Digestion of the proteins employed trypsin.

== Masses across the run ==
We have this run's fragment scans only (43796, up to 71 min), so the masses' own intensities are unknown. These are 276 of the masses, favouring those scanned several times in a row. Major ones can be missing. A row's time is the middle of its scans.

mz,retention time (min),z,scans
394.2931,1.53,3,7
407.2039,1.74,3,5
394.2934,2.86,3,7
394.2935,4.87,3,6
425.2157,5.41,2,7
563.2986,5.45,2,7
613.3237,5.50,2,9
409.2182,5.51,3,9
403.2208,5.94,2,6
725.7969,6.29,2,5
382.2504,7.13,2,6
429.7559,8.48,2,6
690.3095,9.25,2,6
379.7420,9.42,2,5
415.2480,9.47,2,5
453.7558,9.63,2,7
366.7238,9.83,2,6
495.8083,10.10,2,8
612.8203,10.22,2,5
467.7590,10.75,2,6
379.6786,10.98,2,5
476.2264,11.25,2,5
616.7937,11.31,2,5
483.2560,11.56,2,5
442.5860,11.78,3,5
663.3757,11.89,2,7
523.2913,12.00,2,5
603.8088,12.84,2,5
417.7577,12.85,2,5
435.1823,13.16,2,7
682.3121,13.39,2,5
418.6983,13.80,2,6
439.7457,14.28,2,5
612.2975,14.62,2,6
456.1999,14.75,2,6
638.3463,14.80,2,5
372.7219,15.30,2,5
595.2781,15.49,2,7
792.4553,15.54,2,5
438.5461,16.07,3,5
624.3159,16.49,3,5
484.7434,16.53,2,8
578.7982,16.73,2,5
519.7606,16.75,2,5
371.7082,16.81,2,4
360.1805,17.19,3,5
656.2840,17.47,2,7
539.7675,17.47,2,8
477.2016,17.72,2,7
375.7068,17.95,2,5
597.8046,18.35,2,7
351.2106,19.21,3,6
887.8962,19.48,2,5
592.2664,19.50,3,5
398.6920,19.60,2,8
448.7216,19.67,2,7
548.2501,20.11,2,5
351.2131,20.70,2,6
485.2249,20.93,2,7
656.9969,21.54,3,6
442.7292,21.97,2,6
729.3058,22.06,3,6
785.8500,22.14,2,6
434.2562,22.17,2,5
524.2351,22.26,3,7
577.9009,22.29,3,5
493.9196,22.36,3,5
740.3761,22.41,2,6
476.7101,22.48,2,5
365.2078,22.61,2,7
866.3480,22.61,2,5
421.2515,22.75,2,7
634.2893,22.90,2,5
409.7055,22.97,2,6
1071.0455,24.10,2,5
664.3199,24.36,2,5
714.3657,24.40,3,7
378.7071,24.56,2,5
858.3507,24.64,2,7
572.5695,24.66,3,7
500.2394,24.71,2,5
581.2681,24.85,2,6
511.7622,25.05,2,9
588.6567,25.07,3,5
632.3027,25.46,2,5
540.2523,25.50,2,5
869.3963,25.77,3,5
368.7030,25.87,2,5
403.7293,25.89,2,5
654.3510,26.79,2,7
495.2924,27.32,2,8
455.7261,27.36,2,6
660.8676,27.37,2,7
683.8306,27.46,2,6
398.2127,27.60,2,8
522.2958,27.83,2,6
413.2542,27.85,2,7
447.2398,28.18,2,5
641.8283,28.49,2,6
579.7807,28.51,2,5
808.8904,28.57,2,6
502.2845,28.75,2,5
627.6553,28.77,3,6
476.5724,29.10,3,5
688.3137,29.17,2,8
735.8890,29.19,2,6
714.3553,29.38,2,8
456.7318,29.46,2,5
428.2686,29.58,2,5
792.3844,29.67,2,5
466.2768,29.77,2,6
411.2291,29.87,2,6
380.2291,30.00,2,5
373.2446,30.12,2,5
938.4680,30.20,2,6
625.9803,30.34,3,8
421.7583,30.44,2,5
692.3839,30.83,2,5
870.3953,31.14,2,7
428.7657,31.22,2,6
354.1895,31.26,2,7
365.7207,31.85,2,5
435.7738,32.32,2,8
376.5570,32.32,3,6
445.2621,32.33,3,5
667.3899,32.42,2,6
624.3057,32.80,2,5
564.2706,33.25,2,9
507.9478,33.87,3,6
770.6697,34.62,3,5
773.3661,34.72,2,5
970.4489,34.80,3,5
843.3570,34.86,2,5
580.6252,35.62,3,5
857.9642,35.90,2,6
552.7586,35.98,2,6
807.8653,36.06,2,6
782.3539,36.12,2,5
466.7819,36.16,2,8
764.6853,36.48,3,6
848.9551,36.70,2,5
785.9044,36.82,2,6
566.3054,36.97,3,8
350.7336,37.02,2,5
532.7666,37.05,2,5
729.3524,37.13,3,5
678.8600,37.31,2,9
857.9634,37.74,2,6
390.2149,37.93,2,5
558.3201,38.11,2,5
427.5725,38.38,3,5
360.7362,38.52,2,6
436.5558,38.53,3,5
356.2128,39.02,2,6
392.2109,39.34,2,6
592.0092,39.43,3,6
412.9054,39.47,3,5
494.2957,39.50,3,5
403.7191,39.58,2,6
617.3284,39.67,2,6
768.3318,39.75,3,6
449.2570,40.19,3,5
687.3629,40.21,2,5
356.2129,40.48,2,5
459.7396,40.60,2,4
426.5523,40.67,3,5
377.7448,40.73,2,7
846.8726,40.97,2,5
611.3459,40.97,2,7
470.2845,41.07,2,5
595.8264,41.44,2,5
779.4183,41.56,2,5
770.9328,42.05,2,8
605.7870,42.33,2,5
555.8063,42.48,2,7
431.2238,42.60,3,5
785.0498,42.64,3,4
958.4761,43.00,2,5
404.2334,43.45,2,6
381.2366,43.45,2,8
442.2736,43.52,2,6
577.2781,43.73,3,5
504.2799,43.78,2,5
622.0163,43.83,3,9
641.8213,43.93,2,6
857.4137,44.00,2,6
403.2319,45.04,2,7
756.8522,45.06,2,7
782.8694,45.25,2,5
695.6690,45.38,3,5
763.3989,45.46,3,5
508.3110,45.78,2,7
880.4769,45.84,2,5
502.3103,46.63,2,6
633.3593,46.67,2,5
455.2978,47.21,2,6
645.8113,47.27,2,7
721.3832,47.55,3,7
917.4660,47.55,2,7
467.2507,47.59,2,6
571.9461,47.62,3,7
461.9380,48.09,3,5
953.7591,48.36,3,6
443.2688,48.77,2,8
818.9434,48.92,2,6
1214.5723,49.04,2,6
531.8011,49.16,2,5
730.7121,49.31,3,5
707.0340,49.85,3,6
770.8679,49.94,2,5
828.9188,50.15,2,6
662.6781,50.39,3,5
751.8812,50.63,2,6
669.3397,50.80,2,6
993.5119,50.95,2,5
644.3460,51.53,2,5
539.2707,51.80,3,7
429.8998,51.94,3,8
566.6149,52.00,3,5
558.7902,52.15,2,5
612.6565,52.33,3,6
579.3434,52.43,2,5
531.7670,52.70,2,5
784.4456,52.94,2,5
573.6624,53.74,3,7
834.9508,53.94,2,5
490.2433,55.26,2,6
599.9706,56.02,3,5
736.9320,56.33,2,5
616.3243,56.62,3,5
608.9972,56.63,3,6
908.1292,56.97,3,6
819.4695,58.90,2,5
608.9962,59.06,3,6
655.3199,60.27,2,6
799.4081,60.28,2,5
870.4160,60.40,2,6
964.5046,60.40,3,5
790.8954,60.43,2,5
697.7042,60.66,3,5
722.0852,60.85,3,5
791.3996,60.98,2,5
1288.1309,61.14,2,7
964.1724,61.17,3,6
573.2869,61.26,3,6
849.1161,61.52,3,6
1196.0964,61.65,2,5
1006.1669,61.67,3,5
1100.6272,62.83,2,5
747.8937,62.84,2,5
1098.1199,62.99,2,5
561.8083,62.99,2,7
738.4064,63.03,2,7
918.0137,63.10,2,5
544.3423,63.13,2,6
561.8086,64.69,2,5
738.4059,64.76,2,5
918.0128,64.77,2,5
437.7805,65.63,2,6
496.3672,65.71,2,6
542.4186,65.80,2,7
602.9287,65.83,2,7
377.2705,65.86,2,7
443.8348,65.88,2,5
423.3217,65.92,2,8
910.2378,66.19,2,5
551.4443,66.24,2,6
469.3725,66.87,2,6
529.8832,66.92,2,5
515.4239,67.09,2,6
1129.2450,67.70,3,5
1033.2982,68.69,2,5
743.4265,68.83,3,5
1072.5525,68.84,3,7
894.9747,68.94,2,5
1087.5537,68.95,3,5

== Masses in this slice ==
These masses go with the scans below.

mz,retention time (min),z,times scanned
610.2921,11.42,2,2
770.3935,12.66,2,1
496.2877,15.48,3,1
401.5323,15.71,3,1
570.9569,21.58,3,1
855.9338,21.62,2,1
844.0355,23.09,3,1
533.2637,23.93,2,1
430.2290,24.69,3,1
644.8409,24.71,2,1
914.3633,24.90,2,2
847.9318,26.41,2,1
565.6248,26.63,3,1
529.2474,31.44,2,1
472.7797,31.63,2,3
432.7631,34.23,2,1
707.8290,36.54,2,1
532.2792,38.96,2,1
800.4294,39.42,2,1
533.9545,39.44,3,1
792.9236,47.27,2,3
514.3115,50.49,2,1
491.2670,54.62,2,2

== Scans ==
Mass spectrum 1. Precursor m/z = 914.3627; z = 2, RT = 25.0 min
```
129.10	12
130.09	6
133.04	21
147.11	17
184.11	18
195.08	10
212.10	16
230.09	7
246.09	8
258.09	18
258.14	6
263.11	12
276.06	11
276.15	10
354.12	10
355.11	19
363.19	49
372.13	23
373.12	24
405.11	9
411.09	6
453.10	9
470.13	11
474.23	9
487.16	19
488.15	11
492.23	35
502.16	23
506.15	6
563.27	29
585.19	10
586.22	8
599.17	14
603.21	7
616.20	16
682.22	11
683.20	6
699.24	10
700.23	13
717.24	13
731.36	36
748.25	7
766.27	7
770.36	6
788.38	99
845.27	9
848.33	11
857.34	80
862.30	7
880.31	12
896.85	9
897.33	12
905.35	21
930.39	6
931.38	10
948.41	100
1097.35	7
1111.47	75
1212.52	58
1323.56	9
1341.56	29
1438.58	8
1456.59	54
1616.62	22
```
Match: NPC(+57.02)DETYC(+57.02)GPAAESEK (very high, 99%)
Fragment matches:
147.11 y1
276.15 y2
363.19 y3
492.23 y4
563.27 y5
731.36 y7
788.38 y8
948.41 y9
1111.47 y10
1212.52 y11
1341.56 y12
1456.59 y13
1616.62 y14
857.34 y15++
212.10 b2
372.13 b3
487.16 b4
616.20 b5
717.24 b6
880.31 b7
1097.35 b9
129.10 y1-H2O
130.09 y1-NH3
258.14 y2-H2O
770.36 y8-H2O
930.39 y9-H2O
931.38 y9-NH3
1323.56 y12-H2O
1438.58 y13-H2O
848.33 y15-H2O++
195.08 b2-NH3
354.12 b3-H2O
355.11 b3-NH3
470.13 b4-NH3
599.17 b5-NH3
699.24 b6-H2O
700.23 b6-NH3
862.30 b7-H2O
184.11 a2
230.09 internal PC(+57.02)-CO
258.09 internal PC(+57.02)
276.06 internal C(+57.02)D
373.12 internal PC(+57.02)D
405.11 internal C(+57.02)DE
502.16 internal PC(+57.02)DE
506.15 internal C(+57.02)DET
603.21 internal PC(+57.02)DET
766.27 internal PC(+57.02)DETY
133.04 Imm-C(cam)

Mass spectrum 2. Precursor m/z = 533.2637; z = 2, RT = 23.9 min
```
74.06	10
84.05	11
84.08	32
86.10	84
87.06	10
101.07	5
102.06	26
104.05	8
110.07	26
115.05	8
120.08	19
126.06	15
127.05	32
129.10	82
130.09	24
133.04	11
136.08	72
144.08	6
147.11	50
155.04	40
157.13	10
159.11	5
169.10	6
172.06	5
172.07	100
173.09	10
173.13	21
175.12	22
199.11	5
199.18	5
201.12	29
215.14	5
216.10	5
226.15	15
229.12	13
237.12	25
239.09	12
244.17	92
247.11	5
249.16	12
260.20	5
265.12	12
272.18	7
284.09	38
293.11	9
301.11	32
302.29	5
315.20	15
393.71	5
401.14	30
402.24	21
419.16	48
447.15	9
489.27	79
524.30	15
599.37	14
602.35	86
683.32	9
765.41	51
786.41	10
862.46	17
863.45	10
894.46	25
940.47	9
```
Match: GNEYLSSAPK (very high, 99%)
Fragment matches:
147.11 y1
244.17 y2
315.20 y3
402.24 y4
489.27 y5
602.35 y6
765.41 y7
894.46 y8
172.07 b2
301.11 b3
129.10 y1-H2O
130.09 y1-NH3
226.15 y2-H2O
155.04 b2-NH3
284.09 b3-NH3
447.15 b4-NH3
144.08 a2
169.10 internal AP
173.13 internal LS-CO
201.12 internal LS
265.12 internal EY-CO
293.11 internal EY
84.05 Imm-E-H2O
84.08 Imm-K-NH3
86.10 Imm-L/I
87.06 Imm-N
102.06 Imm-E
136.08 Imm-Y

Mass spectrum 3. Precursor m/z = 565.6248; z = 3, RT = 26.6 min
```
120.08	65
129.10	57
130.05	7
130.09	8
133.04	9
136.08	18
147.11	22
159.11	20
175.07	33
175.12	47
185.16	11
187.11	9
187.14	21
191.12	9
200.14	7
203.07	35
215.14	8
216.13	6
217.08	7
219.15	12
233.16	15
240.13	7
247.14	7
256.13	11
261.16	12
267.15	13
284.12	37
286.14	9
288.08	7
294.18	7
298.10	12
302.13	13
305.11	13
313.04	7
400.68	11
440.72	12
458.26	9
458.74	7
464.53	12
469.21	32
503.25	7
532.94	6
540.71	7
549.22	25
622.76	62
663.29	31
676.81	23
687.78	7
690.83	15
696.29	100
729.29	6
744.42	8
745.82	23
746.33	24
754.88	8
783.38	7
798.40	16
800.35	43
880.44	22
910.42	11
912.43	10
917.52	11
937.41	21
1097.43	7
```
Match: VSKNEEKPVQMMFK (very high, 99%)
Fragment matches:
147.11 y1
294.18 y2
783.38 y6
880.44 y7
440.72 y7++
690.83 y11++
754.88 y12++
798.40 y13++
187.11 b2
129.10 y1-H2O
130.09 y1-NH3
159.11 a2
120.08 Imm-F

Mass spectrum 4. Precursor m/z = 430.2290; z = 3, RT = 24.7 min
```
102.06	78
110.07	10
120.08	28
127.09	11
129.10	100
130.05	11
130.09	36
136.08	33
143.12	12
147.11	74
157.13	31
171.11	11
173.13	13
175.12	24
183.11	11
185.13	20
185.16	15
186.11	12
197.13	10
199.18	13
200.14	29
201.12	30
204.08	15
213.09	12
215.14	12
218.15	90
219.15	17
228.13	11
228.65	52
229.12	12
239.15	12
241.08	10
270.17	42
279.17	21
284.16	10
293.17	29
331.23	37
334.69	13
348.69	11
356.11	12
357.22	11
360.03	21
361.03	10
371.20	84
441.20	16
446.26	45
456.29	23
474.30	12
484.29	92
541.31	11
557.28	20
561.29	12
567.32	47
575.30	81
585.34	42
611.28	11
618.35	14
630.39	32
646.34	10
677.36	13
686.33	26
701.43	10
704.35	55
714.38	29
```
Match: unknown

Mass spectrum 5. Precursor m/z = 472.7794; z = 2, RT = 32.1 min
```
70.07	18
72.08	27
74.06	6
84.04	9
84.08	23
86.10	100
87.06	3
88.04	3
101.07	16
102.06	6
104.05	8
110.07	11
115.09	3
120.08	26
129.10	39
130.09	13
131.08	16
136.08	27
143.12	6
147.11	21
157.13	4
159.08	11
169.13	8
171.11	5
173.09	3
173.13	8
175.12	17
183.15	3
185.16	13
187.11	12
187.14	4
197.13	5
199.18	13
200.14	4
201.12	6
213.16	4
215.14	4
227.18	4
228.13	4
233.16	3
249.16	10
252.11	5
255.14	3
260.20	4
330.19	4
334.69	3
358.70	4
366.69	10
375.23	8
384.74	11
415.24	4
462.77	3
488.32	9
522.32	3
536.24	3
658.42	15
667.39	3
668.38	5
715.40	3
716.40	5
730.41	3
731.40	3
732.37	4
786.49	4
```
Match: SAQGILTVR (very high, 98%)
Fragment matches:
175.12 y1
375.23 y3
488.32 y4
658.42 y6
786.49 y7
159.08 b2
384.74 y7-H2O++
131.08 a2
72.08 Imm-V
74.06 Imm-T
84.04 Imm-Q-NH3
86.10 Imm-L/I
101.07 Imm-Q

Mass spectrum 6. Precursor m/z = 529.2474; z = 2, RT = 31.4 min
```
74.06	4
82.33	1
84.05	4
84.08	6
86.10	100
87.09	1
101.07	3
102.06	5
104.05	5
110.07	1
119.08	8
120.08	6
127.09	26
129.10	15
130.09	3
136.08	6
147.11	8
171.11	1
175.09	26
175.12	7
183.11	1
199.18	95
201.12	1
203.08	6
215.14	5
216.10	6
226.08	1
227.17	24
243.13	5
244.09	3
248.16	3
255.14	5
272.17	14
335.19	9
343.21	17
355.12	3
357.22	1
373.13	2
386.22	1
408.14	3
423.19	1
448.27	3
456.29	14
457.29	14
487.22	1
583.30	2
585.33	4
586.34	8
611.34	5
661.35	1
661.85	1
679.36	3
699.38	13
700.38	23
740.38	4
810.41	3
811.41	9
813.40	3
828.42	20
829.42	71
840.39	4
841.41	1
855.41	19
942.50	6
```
Match: AMDEYLSTK (very high, 99%)
Fragment matches:
147.11 y1
248.16 y2
335.19 y3
448.27 y4
611.34 y5
740.38 y6
855.41 y7
203.08 b2
129.10 y1-H2O
130.09 y1-NH3
175.09 a2
408.14 internal DEY
74.06 Imm-T
84.05 Imm-E-H2O
84.08 Imm-K-NH3
86.10 Imm-L/I
102.06 Imm-E
104.05 Imm-M
136.08 Imm-Y
Looks chimeric with: LIENEIAPR/2 at m/z 527.80, with y1 175.12, b2 227.17, y2 272.17, y3 343.21, y4 456.29, y5 585.33, y6 699.38, y7 828.42

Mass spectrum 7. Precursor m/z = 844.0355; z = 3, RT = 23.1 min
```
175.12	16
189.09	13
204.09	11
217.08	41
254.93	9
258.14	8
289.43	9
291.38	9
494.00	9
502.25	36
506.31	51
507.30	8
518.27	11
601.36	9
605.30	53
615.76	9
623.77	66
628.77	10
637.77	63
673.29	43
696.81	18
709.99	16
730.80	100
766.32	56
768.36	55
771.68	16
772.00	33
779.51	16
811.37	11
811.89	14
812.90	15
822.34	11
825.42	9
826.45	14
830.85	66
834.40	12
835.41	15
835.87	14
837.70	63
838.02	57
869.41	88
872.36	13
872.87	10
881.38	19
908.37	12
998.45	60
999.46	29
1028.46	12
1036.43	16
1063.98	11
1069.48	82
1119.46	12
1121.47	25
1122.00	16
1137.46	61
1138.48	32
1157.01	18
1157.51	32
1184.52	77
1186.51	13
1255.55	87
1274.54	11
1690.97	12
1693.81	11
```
Match: SEADAYRDQTHADAETYSQNTR with an M+1 precursor (very high, 99%)
Fragment matches:
175.12 y1
518.27 y4
605.30 y5
768.36 y6
869.41 y7
998.45 y8
1069.48 y9
1184.52 y10
1255.55 y11
696.81 y12++
811.37 y14++
1028.46 y17++
1063.98 y18++
1121.47 y19++
1157.01 y20++
771.68 y20+++
217.08 b2
908.37 b8
1036.43 b9
1137.46 b10
1274.54 b11
637.77 b11++
673.29 b12++
730.80 b13++
766.32 b14++
830.85 b15++
881.38 b16++
1119.46 b10-H2O
628.77 b11-H2O++
822.34 b15-NH3++
872.36 b16-H2O++
872.87 b16-NH3++
189.09 a2
837.70 p-H2O+++
838.02 p-NH3+++
1157.51 y20++ 13C

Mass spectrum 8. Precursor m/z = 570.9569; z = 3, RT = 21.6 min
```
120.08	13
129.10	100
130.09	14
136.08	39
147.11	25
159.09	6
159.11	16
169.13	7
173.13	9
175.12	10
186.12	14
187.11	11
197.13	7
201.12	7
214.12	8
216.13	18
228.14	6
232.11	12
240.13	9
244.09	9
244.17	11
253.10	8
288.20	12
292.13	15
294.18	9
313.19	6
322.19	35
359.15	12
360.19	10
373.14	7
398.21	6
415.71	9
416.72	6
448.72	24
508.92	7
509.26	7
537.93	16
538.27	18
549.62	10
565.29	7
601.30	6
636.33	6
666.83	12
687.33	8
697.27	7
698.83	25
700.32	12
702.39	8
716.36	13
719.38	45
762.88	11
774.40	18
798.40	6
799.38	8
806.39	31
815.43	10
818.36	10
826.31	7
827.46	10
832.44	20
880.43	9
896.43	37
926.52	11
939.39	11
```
Relative to scan 3, the neutral mass is about 16.00 Da heavier. The peaks in common include scan 3's b2, y1 and y2. Moved by the same mass, divided by the ion's charge: scan 3's y6 to 799.38, y7 to 896.43, y7++ to 448.72, y11++ to 698.83, y12++ to 762.88.
Match: VSKNEEKPVQM(+15.99)MFK (low, 55%) or VSKNEEKPVQMM(+15.99)FK (low, 40%)
The doubt is over which residue is modified.
Fragment matches under the best match:
147.11 y1
294.18 y2
700.32 y5
799.38 y6
896.43 y7
448.72 y7++
698.83 y11++
762.88 y12++
508.92 y12+++
806.39 y13++
537.93 y13+++
187.11 b2
687.33 b6
815.43 b7
129.10 y1-H2O
130.09 y1-NH3
832.44 y7-CH4SO
416.72 y7-CH4SO++
666.83 y11-CH4SO++
774.40 y13-CH4SO++
798.40 b7-NH3
159.11 a2
549.62 p-CH4SO+++
565.29 p-NH3+++
373.14 internal NEE
120.08 Imm-F
509.26 y12+++ 13C
538.27 y13+++ 13C

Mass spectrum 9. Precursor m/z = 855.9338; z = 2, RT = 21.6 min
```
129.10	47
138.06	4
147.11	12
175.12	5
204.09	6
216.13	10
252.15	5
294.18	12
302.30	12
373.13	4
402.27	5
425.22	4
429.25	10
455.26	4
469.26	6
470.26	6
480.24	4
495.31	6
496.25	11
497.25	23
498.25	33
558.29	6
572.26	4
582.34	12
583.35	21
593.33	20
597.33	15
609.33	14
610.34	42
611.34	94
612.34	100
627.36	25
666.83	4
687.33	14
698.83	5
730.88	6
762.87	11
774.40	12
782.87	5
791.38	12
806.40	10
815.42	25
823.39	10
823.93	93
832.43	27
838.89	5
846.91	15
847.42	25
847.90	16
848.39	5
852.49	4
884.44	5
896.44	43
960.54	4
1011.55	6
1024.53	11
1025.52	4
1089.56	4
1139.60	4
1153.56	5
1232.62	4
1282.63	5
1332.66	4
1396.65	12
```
Relative to scan 3, the neutral mass is about 16.00 Da heavier. Recurring here: that scan's y1 and y2. Moved by the same mass, divided by the ion's charge: scan 3's y7 to 896.44, y11++ to 698.83, y12++ to 762.87, y13++ to 806.40.
Match: VSKNEEKPVQM(+15.99)MFK (high, 95%)
Fragment matches:
147.11 y1
294.18 y2
425.22 y3
572.26 y4
896.44 y7
1024.53 y8
1153.56 y9
1282.63 y10
1396.65 y11
698.83 y11++
762.87 y12++
806.40 y13++
429.25 b4
558.29 b5
687.33 b6
815.42 b7
1011.55 b9
1139.60 b10
782.87 b13++
129.10 y1-H2O
832.43 y7-CH4SO
960.54 y8-CH4SO
1332.66 y11-CH4SO
666.83 y11-CH4SO++
730.88 y12-CH4SO++
774.40 y13-CH4SO++
823.93 p-CH4SO++
846.91 p-H2O++
847.42 p-NH3++
373.13 internal NEE

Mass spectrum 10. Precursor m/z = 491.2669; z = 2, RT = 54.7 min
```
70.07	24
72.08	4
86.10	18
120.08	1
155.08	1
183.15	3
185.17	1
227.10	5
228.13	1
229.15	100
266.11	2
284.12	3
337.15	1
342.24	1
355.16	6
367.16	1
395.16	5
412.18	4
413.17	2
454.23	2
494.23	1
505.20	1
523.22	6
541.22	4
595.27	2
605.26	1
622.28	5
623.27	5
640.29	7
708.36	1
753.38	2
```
Match: none found

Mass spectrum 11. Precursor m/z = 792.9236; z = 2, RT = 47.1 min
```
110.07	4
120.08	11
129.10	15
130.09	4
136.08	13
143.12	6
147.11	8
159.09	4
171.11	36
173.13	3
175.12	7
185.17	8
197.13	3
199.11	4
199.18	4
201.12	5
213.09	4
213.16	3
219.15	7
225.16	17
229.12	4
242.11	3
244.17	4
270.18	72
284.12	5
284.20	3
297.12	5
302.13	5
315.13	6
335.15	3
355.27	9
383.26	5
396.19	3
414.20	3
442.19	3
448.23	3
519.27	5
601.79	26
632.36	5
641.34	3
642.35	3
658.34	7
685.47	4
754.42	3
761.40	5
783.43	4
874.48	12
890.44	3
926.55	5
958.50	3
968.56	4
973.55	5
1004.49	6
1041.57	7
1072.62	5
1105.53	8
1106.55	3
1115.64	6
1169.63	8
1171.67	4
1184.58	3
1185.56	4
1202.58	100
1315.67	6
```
Match: VAVIPTNEELAIC(+57.02)R (very high, 99%)
Fragment matches:
175.12 y1
335.15 y2
448.23 y3
519.27 y4
632.36 y5
761.40 y6
890.44 y7
1004.49 y8
1105.53 y9
1202.58 y10
601.79 y10++
1315.67 y11
658.34 y11++
171.11 b2
270.18 b3
383.26 b4
1184.58 y10-H2O
1185.56 y10-NH3
143.12 a2
355.27 a4
185.17 internal VI-CO
199.11 internal PT
213.16 internal VI
284.20 internal AVI
442.19 internal PTNE

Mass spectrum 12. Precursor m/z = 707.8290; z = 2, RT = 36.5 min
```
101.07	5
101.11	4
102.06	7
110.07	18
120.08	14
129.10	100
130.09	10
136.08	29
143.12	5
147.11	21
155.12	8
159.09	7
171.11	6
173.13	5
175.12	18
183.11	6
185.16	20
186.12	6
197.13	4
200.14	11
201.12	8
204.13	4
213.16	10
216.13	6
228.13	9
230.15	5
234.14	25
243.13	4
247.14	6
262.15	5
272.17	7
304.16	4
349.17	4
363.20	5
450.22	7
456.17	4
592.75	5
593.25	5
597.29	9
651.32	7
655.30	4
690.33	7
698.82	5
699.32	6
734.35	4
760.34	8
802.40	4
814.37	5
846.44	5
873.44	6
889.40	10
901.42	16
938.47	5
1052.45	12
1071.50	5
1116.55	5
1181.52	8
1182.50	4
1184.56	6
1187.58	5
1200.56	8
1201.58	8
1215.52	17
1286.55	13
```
Match: KAYYEYFTDSK (very high, 99%)
Fragment matches:
147.11 y1
234.14 y2
349.17 y3
450.22 y4
597.29 y5
760.34 y6
889.40 y7
1052.45 y8
1215.52 y9
1286.55 y10
200.14 b2
363.20 b3
655.30 b5
1181.52 b9
129.10 y1-H2O
130.09 y1-NH3
216.13 y2-H2O
183.11 b2-NH3
101.11 a1
698.82 p-H2O++
699.32 p-NH3++
102.06 Imm-E
120.08 Imm-F
136.08 Imm-Y

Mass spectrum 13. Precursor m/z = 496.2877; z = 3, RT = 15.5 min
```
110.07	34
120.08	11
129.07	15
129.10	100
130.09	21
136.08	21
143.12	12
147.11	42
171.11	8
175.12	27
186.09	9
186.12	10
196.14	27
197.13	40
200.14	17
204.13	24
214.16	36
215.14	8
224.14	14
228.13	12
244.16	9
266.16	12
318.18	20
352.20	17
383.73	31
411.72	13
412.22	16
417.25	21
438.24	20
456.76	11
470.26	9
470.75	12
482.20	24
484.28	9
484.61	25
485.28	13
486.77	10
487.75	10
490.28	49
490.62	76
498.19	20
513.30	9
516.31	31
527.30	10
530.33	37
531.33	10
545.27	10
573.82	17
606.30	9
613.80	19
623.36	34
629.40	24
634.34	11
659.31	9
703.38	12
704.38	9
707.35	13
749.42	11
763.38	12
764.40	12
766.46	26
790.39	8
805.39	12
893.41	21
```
Match: QIVDHKHVLVNGK (very high, 99%)
Fragment matches:
147.11 y1
204.13 y2
318.18 y3
417.25 y4
530.33 y5
629.40 y6
766.46 y7
383.73 y7++
516.31 y9++
573.82 y10++
623.36 y11++
129.10 y1-H2O
130.09 y1-NH3
186.12 y2-H2O
513.30 y5-NH3
224.14 b2-H2O
438.24 b4-H2O
703.38 b6-H2O
704.38 b6-NH3
352.20 b6-H2O++
470.26 b8-H2O++
470.75 b8-NH3++
527.30 b9-NH3++
214.16 a2
490.28 p-H2O+++
490.62 p-NH3+++
266.16 internal HK
110.07 Imm-H

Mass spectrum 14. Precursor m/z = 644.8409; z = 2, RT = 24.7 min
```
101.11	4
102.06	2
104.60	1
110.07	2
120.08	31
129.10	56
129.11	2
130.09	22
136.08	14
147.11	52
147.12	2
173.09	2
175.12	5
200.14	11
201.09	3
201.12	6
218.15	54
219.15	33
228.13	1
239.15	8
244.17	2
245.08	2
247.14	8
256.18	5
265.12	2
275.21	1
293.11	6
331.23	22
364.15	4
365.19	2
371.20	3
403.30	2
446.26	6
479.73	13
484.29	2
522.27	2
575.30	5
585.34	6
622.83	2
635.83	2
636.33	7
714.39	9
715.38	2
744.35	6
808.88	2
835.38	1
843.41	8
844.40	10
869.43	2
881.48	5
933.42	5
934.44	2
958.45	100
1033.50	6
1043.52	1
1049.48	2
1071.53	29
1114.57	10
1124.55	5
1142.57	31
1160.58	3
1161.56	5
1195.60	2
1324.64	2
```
Match: not identified

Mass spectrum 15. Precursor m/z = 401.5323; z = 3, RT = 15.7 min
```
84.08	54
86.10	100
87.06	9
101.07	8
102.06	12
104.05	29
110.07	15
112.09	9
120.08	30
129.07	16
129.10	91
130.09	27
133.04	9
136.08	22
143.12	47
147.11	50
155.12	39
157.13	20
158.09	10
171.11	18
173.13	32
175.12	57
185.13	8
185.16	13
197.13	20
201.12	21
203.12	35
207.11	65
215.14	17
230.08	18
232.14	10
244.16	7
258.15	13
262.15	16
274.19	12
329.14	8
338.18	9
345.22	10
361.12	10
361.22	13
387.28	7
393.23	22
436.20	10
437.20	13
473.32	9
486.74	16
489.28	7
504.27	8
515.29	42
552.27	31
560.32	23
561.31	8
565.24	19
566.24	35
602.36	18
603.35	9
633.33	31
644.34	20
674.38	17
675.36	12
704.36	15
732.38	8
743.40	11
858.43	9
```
Match: VMNDVEPKDR (very high, 99%)
Fragment matches:
175.12 y1
515.29 y4
258.15 y4++
644.34 y5
743.40 y6
858.43 y7
486.74 y8++
552.27 y9++
158.09 y1-NH3
203.12 a2
84.08 Imm-K-NH3
87.06 Imm-N
102.06 Imm-E
104.05 Imm-M
112.09 Imm-R-NH3

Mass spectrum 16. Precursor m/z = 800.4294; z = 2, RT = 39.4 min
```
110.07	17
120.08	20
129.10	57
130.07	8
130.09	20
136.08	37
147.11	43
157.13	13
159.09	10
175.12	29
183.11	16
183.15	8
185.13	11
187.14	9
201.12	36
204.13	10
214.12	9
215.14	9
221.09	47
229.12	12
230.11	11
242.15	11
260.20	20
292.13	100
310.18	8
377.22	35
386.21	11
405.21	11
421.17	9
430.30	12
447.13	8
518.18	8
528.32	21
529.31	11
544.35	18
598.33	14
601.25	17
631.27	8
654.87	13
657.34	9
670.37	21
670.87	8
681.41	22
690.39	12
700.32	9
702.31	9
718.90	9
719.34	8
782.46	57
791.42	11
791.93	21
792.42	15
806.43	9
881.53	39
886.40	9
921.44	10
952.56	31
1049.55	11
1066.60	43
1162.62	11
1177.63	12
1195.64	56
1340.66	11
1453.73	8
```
Match: YGAIENAVTHNGLLK (very high, 99%)
Fragment matches:
147.11 y1
260.20 y2
430.30 y4
544.35 y5
681.41 y6
782.46 y7
881.53 y8
952.56 y9
1066.60 y10
1195.64 y11
598.33 y11++
654.87 y12++
690.39 y13++
718.90 y14++
221.09 b2
292.13 b3
405.21 b4
719.34 b7
1340.66 b13
1453.73 b14
129.10 y1-H2O
130.09 y1-NH3
1177.63 y11-H2O
631.27 b6-NH3
702.31 b7-NH3
377.22 a4
791.42 p-H2O++
791.93 p-NH3++
157.13 internal AI-CO
183.11 internal VT-H2O
185.13 internal AI
201.12 internal VT
242.15 internal GAI
110.07 Imm-H
136.08 Imm-Y

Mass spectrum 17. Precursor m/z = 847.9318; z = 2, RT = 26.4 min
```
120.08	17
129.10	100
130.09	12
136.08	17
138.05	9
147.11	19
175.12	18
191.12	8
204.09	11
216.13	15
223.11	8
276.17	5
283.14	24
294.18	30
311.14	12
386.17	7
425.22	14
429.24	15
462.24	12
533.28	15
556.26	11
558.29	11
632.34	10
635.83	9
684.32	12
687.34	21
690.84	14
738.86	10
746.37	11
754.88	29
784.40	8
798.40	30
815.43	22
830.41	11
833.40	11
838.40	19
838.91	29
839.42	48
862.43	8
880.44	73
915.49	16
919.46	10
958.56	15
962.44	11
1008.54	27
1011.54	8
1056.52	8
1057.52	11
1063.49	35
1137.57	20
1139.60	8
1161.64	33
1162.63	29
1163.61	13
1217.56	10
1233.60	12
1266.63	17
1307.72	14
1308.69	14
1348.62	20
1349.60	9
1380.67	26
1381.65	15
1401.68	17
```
The same neutral mass as scan 3, in a different charge state and at about the same time. Recurring here: scan 3's y1, y2, y7, y11++, y12++ and y13++.
Match: VSKNEEKPVQMMFK (very high, 99%)
Fragment matches:
147.11 y1
294.18 y2
425.22 y3
556.26 y4
684.32 y5
880.44 y7
1008.54 y8
1137.57 y9
1266.63 y10
1380.67 y11
690.84 y11++
754.88 y12++
798.40 y13++
429.24 b4
558.29 b5
687.34 b6
815.43 b7
1011.54 b9
1139.60 b10
635.83 b11++
1401.68 b12
129.10 y1-H2O
130.09 y1-NH3
276.17 y2-H2O
746.37 y12-NH3++
839.42 p-NH3++
216.13 internal SK
120.08 Imm-F

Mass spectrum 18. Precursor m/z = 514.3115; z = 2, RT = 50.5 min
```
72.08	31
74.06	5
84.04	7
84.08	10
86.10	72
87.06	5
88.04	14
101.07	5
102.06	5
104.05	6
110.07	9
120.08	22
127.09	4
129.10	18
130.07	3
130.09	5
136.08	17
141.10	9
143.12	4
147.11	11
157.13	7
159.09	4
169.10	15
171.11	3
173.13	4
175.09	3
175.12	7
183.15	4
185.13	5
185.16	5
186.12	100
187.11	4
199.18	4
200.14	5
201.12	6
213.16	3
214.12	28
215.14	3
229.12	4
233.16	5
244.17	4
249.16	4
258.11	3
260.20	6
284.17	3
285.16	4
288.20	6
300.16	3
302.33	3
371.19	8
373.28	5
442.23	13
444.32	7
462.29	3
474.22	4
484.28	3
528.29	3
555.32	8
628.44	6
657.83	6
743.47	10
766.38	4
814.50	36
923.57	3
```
Match: NVADAIAILK (very high, 99%)
Fragment matches:
147.11 y1
260.20 y2
373.28 y3
444.32 y4
628.44 y6
743.47 y7
814.50 y8
214.12 b2
285.16 b3
129.10 y1-H2O
130.09 y1-NH3
87.06 a1
186.12 a2
143.12 internal VA-CO
157.13 internal AI-CO
171.11 internal VA
185.13 internal AI
258.11 internal ADA
300.16 internal DAI
371.19 internal ADAI
72.08 Imm-V
84.08 Imm-K-NH3
86.10 Imm-L/I
88.04 Imm-D

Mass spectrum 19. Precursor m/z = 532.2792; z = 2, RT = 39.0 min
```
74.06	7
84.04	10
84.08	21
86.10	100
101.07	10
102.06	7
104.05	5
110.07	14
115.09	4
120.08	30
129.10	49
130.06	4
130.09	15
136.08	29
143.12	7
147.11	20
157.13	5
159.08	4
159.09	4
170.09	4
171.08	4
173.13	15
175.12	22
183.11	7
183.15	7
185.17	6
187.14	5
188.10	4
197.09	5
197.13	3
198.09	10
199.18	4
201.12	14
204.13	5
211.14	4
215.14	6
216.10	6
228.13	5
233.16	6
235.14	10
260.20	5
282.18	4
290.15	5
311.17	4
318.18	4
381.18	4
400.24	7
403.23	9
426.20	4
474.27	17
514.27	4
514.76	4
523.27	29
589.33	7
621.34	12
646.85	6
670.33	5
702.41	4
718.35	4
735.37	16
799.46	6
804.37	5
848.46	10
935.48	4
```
Match: QSINFAIDR (very high, 99%)
Fragment matches:
175.12 y1
290.15 y2
403.23 y3
474.27 y4
621.34 y5
311.17 y5++
735.37 y6
848.46 y7
935.48 y8
216.10 b2
718.35 y6-NH3
198.09 b2-H2O
426.20 b4-NH3
101.07 a1
188.10 a2
523.27 p-H2O++
173.13 internal SI-CO
183.11 internal SI-H2O
201.12 internal SI
228.13 internal IN
84.04 Imm-Q-NH3
86.10 Imm-L/I
120.08 Imm-F

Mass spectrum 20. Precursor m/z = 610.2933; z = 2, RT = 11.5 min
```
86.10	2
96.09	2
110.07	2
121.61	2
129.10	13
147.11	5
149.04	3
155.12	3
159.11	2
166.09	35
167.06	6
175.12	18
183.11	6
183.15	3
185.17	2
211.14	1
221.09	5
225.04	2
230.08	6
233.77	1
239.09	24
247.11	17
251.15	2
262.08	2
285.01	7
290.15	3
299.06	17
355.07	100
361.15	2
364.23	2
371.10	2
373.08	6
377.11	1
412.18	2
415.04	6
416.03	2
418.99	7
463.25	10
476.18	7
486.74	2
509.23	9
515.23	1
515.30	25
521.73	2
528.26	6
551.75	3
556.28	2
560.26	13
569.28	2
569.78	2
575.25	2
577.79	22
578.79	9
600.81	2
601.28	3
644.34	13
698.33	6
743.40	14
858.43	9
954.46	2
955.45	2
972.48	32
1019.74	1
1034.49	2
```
Match: VM(+15.99)NDVEPKDR with an M+1 precursor (very high, 99%)
Fragment matches:
175.12 y1
290.15 y2
515.30 y4
644.34 y5
743.40 y6
858.43 y7
972.48 y8
486.74 y8++
560.26 y9++
247.11 b2
361.15 b3
476.18 b4
575.25 b5
954.46 y8-H2O
955.45 y8-NH3
528.26 y9-CH4SO++
183.11 b2-CH4SO
412.18 b4-CH4SO
577.79 p-CH4SO++
601.28 p-NH3++
377.11 internal M(+15.99)ND

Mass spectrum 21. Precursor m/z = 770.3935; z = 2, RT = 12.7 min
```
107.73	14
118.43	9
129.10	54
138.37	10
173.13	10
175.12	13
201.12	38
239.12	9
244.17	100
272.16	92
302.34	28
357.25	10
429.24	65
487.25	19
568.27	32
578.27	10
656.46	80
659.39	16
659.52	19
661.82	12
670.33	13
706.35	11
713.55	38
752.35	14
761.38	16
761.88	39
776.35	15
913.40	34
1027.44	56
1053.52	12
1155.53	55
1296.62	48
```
Match: SLAIKNHSSDNEPK (very high, 99%)
Fragment matches:
244.17 y2
487.25 y4
776.35 y7
913.40 y8
1027.44 y9
1155.53 y10
578.27 y10++
670.33 y12++
201.12 b2
272.16 b3
1053.52 b10
1296.62 b12
129.10 y1-H2O
661.82 y12-NH3++
173.13 a2
761.38 p-H2O++
761.88 p-NH3++

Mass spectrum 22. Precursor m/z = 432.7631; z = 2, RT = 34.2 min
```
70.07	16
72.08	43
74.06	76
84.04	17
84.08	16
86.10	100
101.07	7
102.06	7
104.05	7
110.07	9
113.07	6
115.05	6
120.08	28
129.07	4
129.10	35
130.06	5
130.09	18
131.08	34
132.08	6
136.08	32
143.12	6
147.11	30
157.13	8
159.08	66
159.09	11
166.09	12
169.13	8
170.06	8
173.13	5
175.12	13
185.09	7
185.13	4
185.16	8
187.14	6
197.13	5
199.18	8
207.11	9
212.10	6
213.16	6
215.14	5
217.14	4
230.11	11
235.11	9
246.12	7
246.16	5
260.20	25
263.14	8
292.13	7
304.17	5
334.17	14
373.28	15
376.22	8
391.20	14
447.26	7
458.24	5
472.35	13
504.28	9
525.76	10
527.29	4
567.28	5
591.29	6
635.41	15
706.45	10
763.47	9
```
Match: TGAYVILK (very high, 99%)
Fragment matches:
147.11 y1
260.20 y2
373.28 y3
472.35 y4
635.41 y5
706.45 y6
763.47 y7
159.08 b2
230.11 b3
129.10 y1-H2O
130.09 y1-NH3
212.10 b3-H2O
74.06 a1
131.08 a2
101.07 internal GA-CO
129.07 internal GA
185.16 internal VI-CO
207.11 internal AY-CO
213.16 internal VI
235.11 internal AY
263.14 internal YV
292.13 internal GAY
334.17 internal AYV
376.22 internal YVI
391.20 internal GAYV
447.26 internal AYVI
72.08 Imm-V
84.08 Imm-K-NH3
86.10 Imm-L/I
136.08 Imm-Y

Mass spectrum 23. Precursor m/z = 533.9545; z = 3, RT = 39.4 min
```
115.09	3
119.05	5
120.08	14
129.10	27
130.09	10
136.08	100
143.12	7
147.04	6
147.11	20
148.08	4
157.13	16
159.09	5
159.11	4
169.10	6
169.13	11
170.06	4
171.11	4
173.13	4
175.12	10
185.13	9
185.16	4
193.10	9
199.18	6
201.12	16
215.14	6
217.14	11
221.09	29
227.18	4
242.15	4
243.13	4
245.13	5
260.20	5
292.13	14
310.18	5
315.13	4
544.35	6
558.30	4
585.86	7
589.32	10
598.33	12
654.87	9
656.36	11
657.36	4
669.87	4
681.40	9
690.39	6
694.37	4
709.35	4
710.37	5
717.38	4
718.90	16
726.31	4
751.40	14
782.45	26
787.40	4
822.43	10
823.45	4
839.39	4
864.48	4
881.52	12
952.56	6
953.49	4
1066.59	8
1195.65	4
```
Same neutral mass as scan 16, at another charge and at about the same time. The peaks in common include that scan's y8, y9, y10, y11, y11++, y12++, y13++ and y14++.
Match: YGAIENAVTHNGLLK (very high, 99%)
Fragment matches:
147.11 y1
260.20 y2
544.35 y5
681.40 y6
782.45 y7
881.52 y8
952.56 y9
1066.59 y10
1195.65 y11
598.33 y11++
654.87 y12++
690.39 y13++
718.90 y14++
221.09 b2
292.13 b3
129.10 y1-H2O
130.09 y1-NH3
589.32 y11-H2O++
193.10 a2
143.12 internal AV-CO
157.13 internal AI-CO
171.11 internal AV
173.13 internal VT-CO
185.13 internal AI
199.18 internal LL-CO
201.12 internal VT
215.14 internal IE-CO
227.18 internal LL
242.15 internal GAI
243.13 internal IE
315.13 internal ENA
136.08 Imm-Y

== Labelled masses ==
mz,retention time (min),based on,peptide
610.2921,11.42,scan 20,VM(+15.99)NDVEPKDR with an M+1 precursor
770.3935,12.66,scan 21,SLAIKNHSSDNEPK
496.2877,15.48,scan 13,QIVDHKHVLVNGK
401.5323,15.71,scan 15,VMNDVEPKDR
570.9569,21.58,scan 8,VSKNEEKPVQM(+15.99)MFK (site uncertain)
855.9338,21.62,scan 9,VSKNEEKPVQM(+15.99)MFK
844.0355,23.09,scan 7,SEADAYRDQTHADAETYSQNTR with an M+1 precursor
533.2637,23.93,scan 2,GNEYLSSAPK
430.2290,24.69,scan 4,no label
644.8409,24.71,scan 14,no label
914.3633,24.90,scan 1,NPC(+57.02)DETYC(+57.02)GPAAESEK
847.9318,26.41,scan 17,VSKNEEKPVQMMFK
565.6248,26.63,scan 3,VSKNEEKPVQMMFK
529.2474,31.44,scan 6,AMDEYLSTK
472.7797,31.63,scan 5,SAQGILTVR
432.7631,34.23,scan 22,TGAYVILK
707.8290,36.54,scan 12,KAYYEYFTDSK
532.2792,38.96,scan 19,QSINFAIDR
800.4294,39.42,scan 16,YGAIENAVTHNGLLK
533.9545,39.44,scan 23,YGAIENAVTHNGLLK
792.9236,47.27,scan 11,VAVIPTNEELAIC(+57.02)R
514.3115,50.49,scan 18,NVADAIAILK
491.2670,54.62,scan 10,no label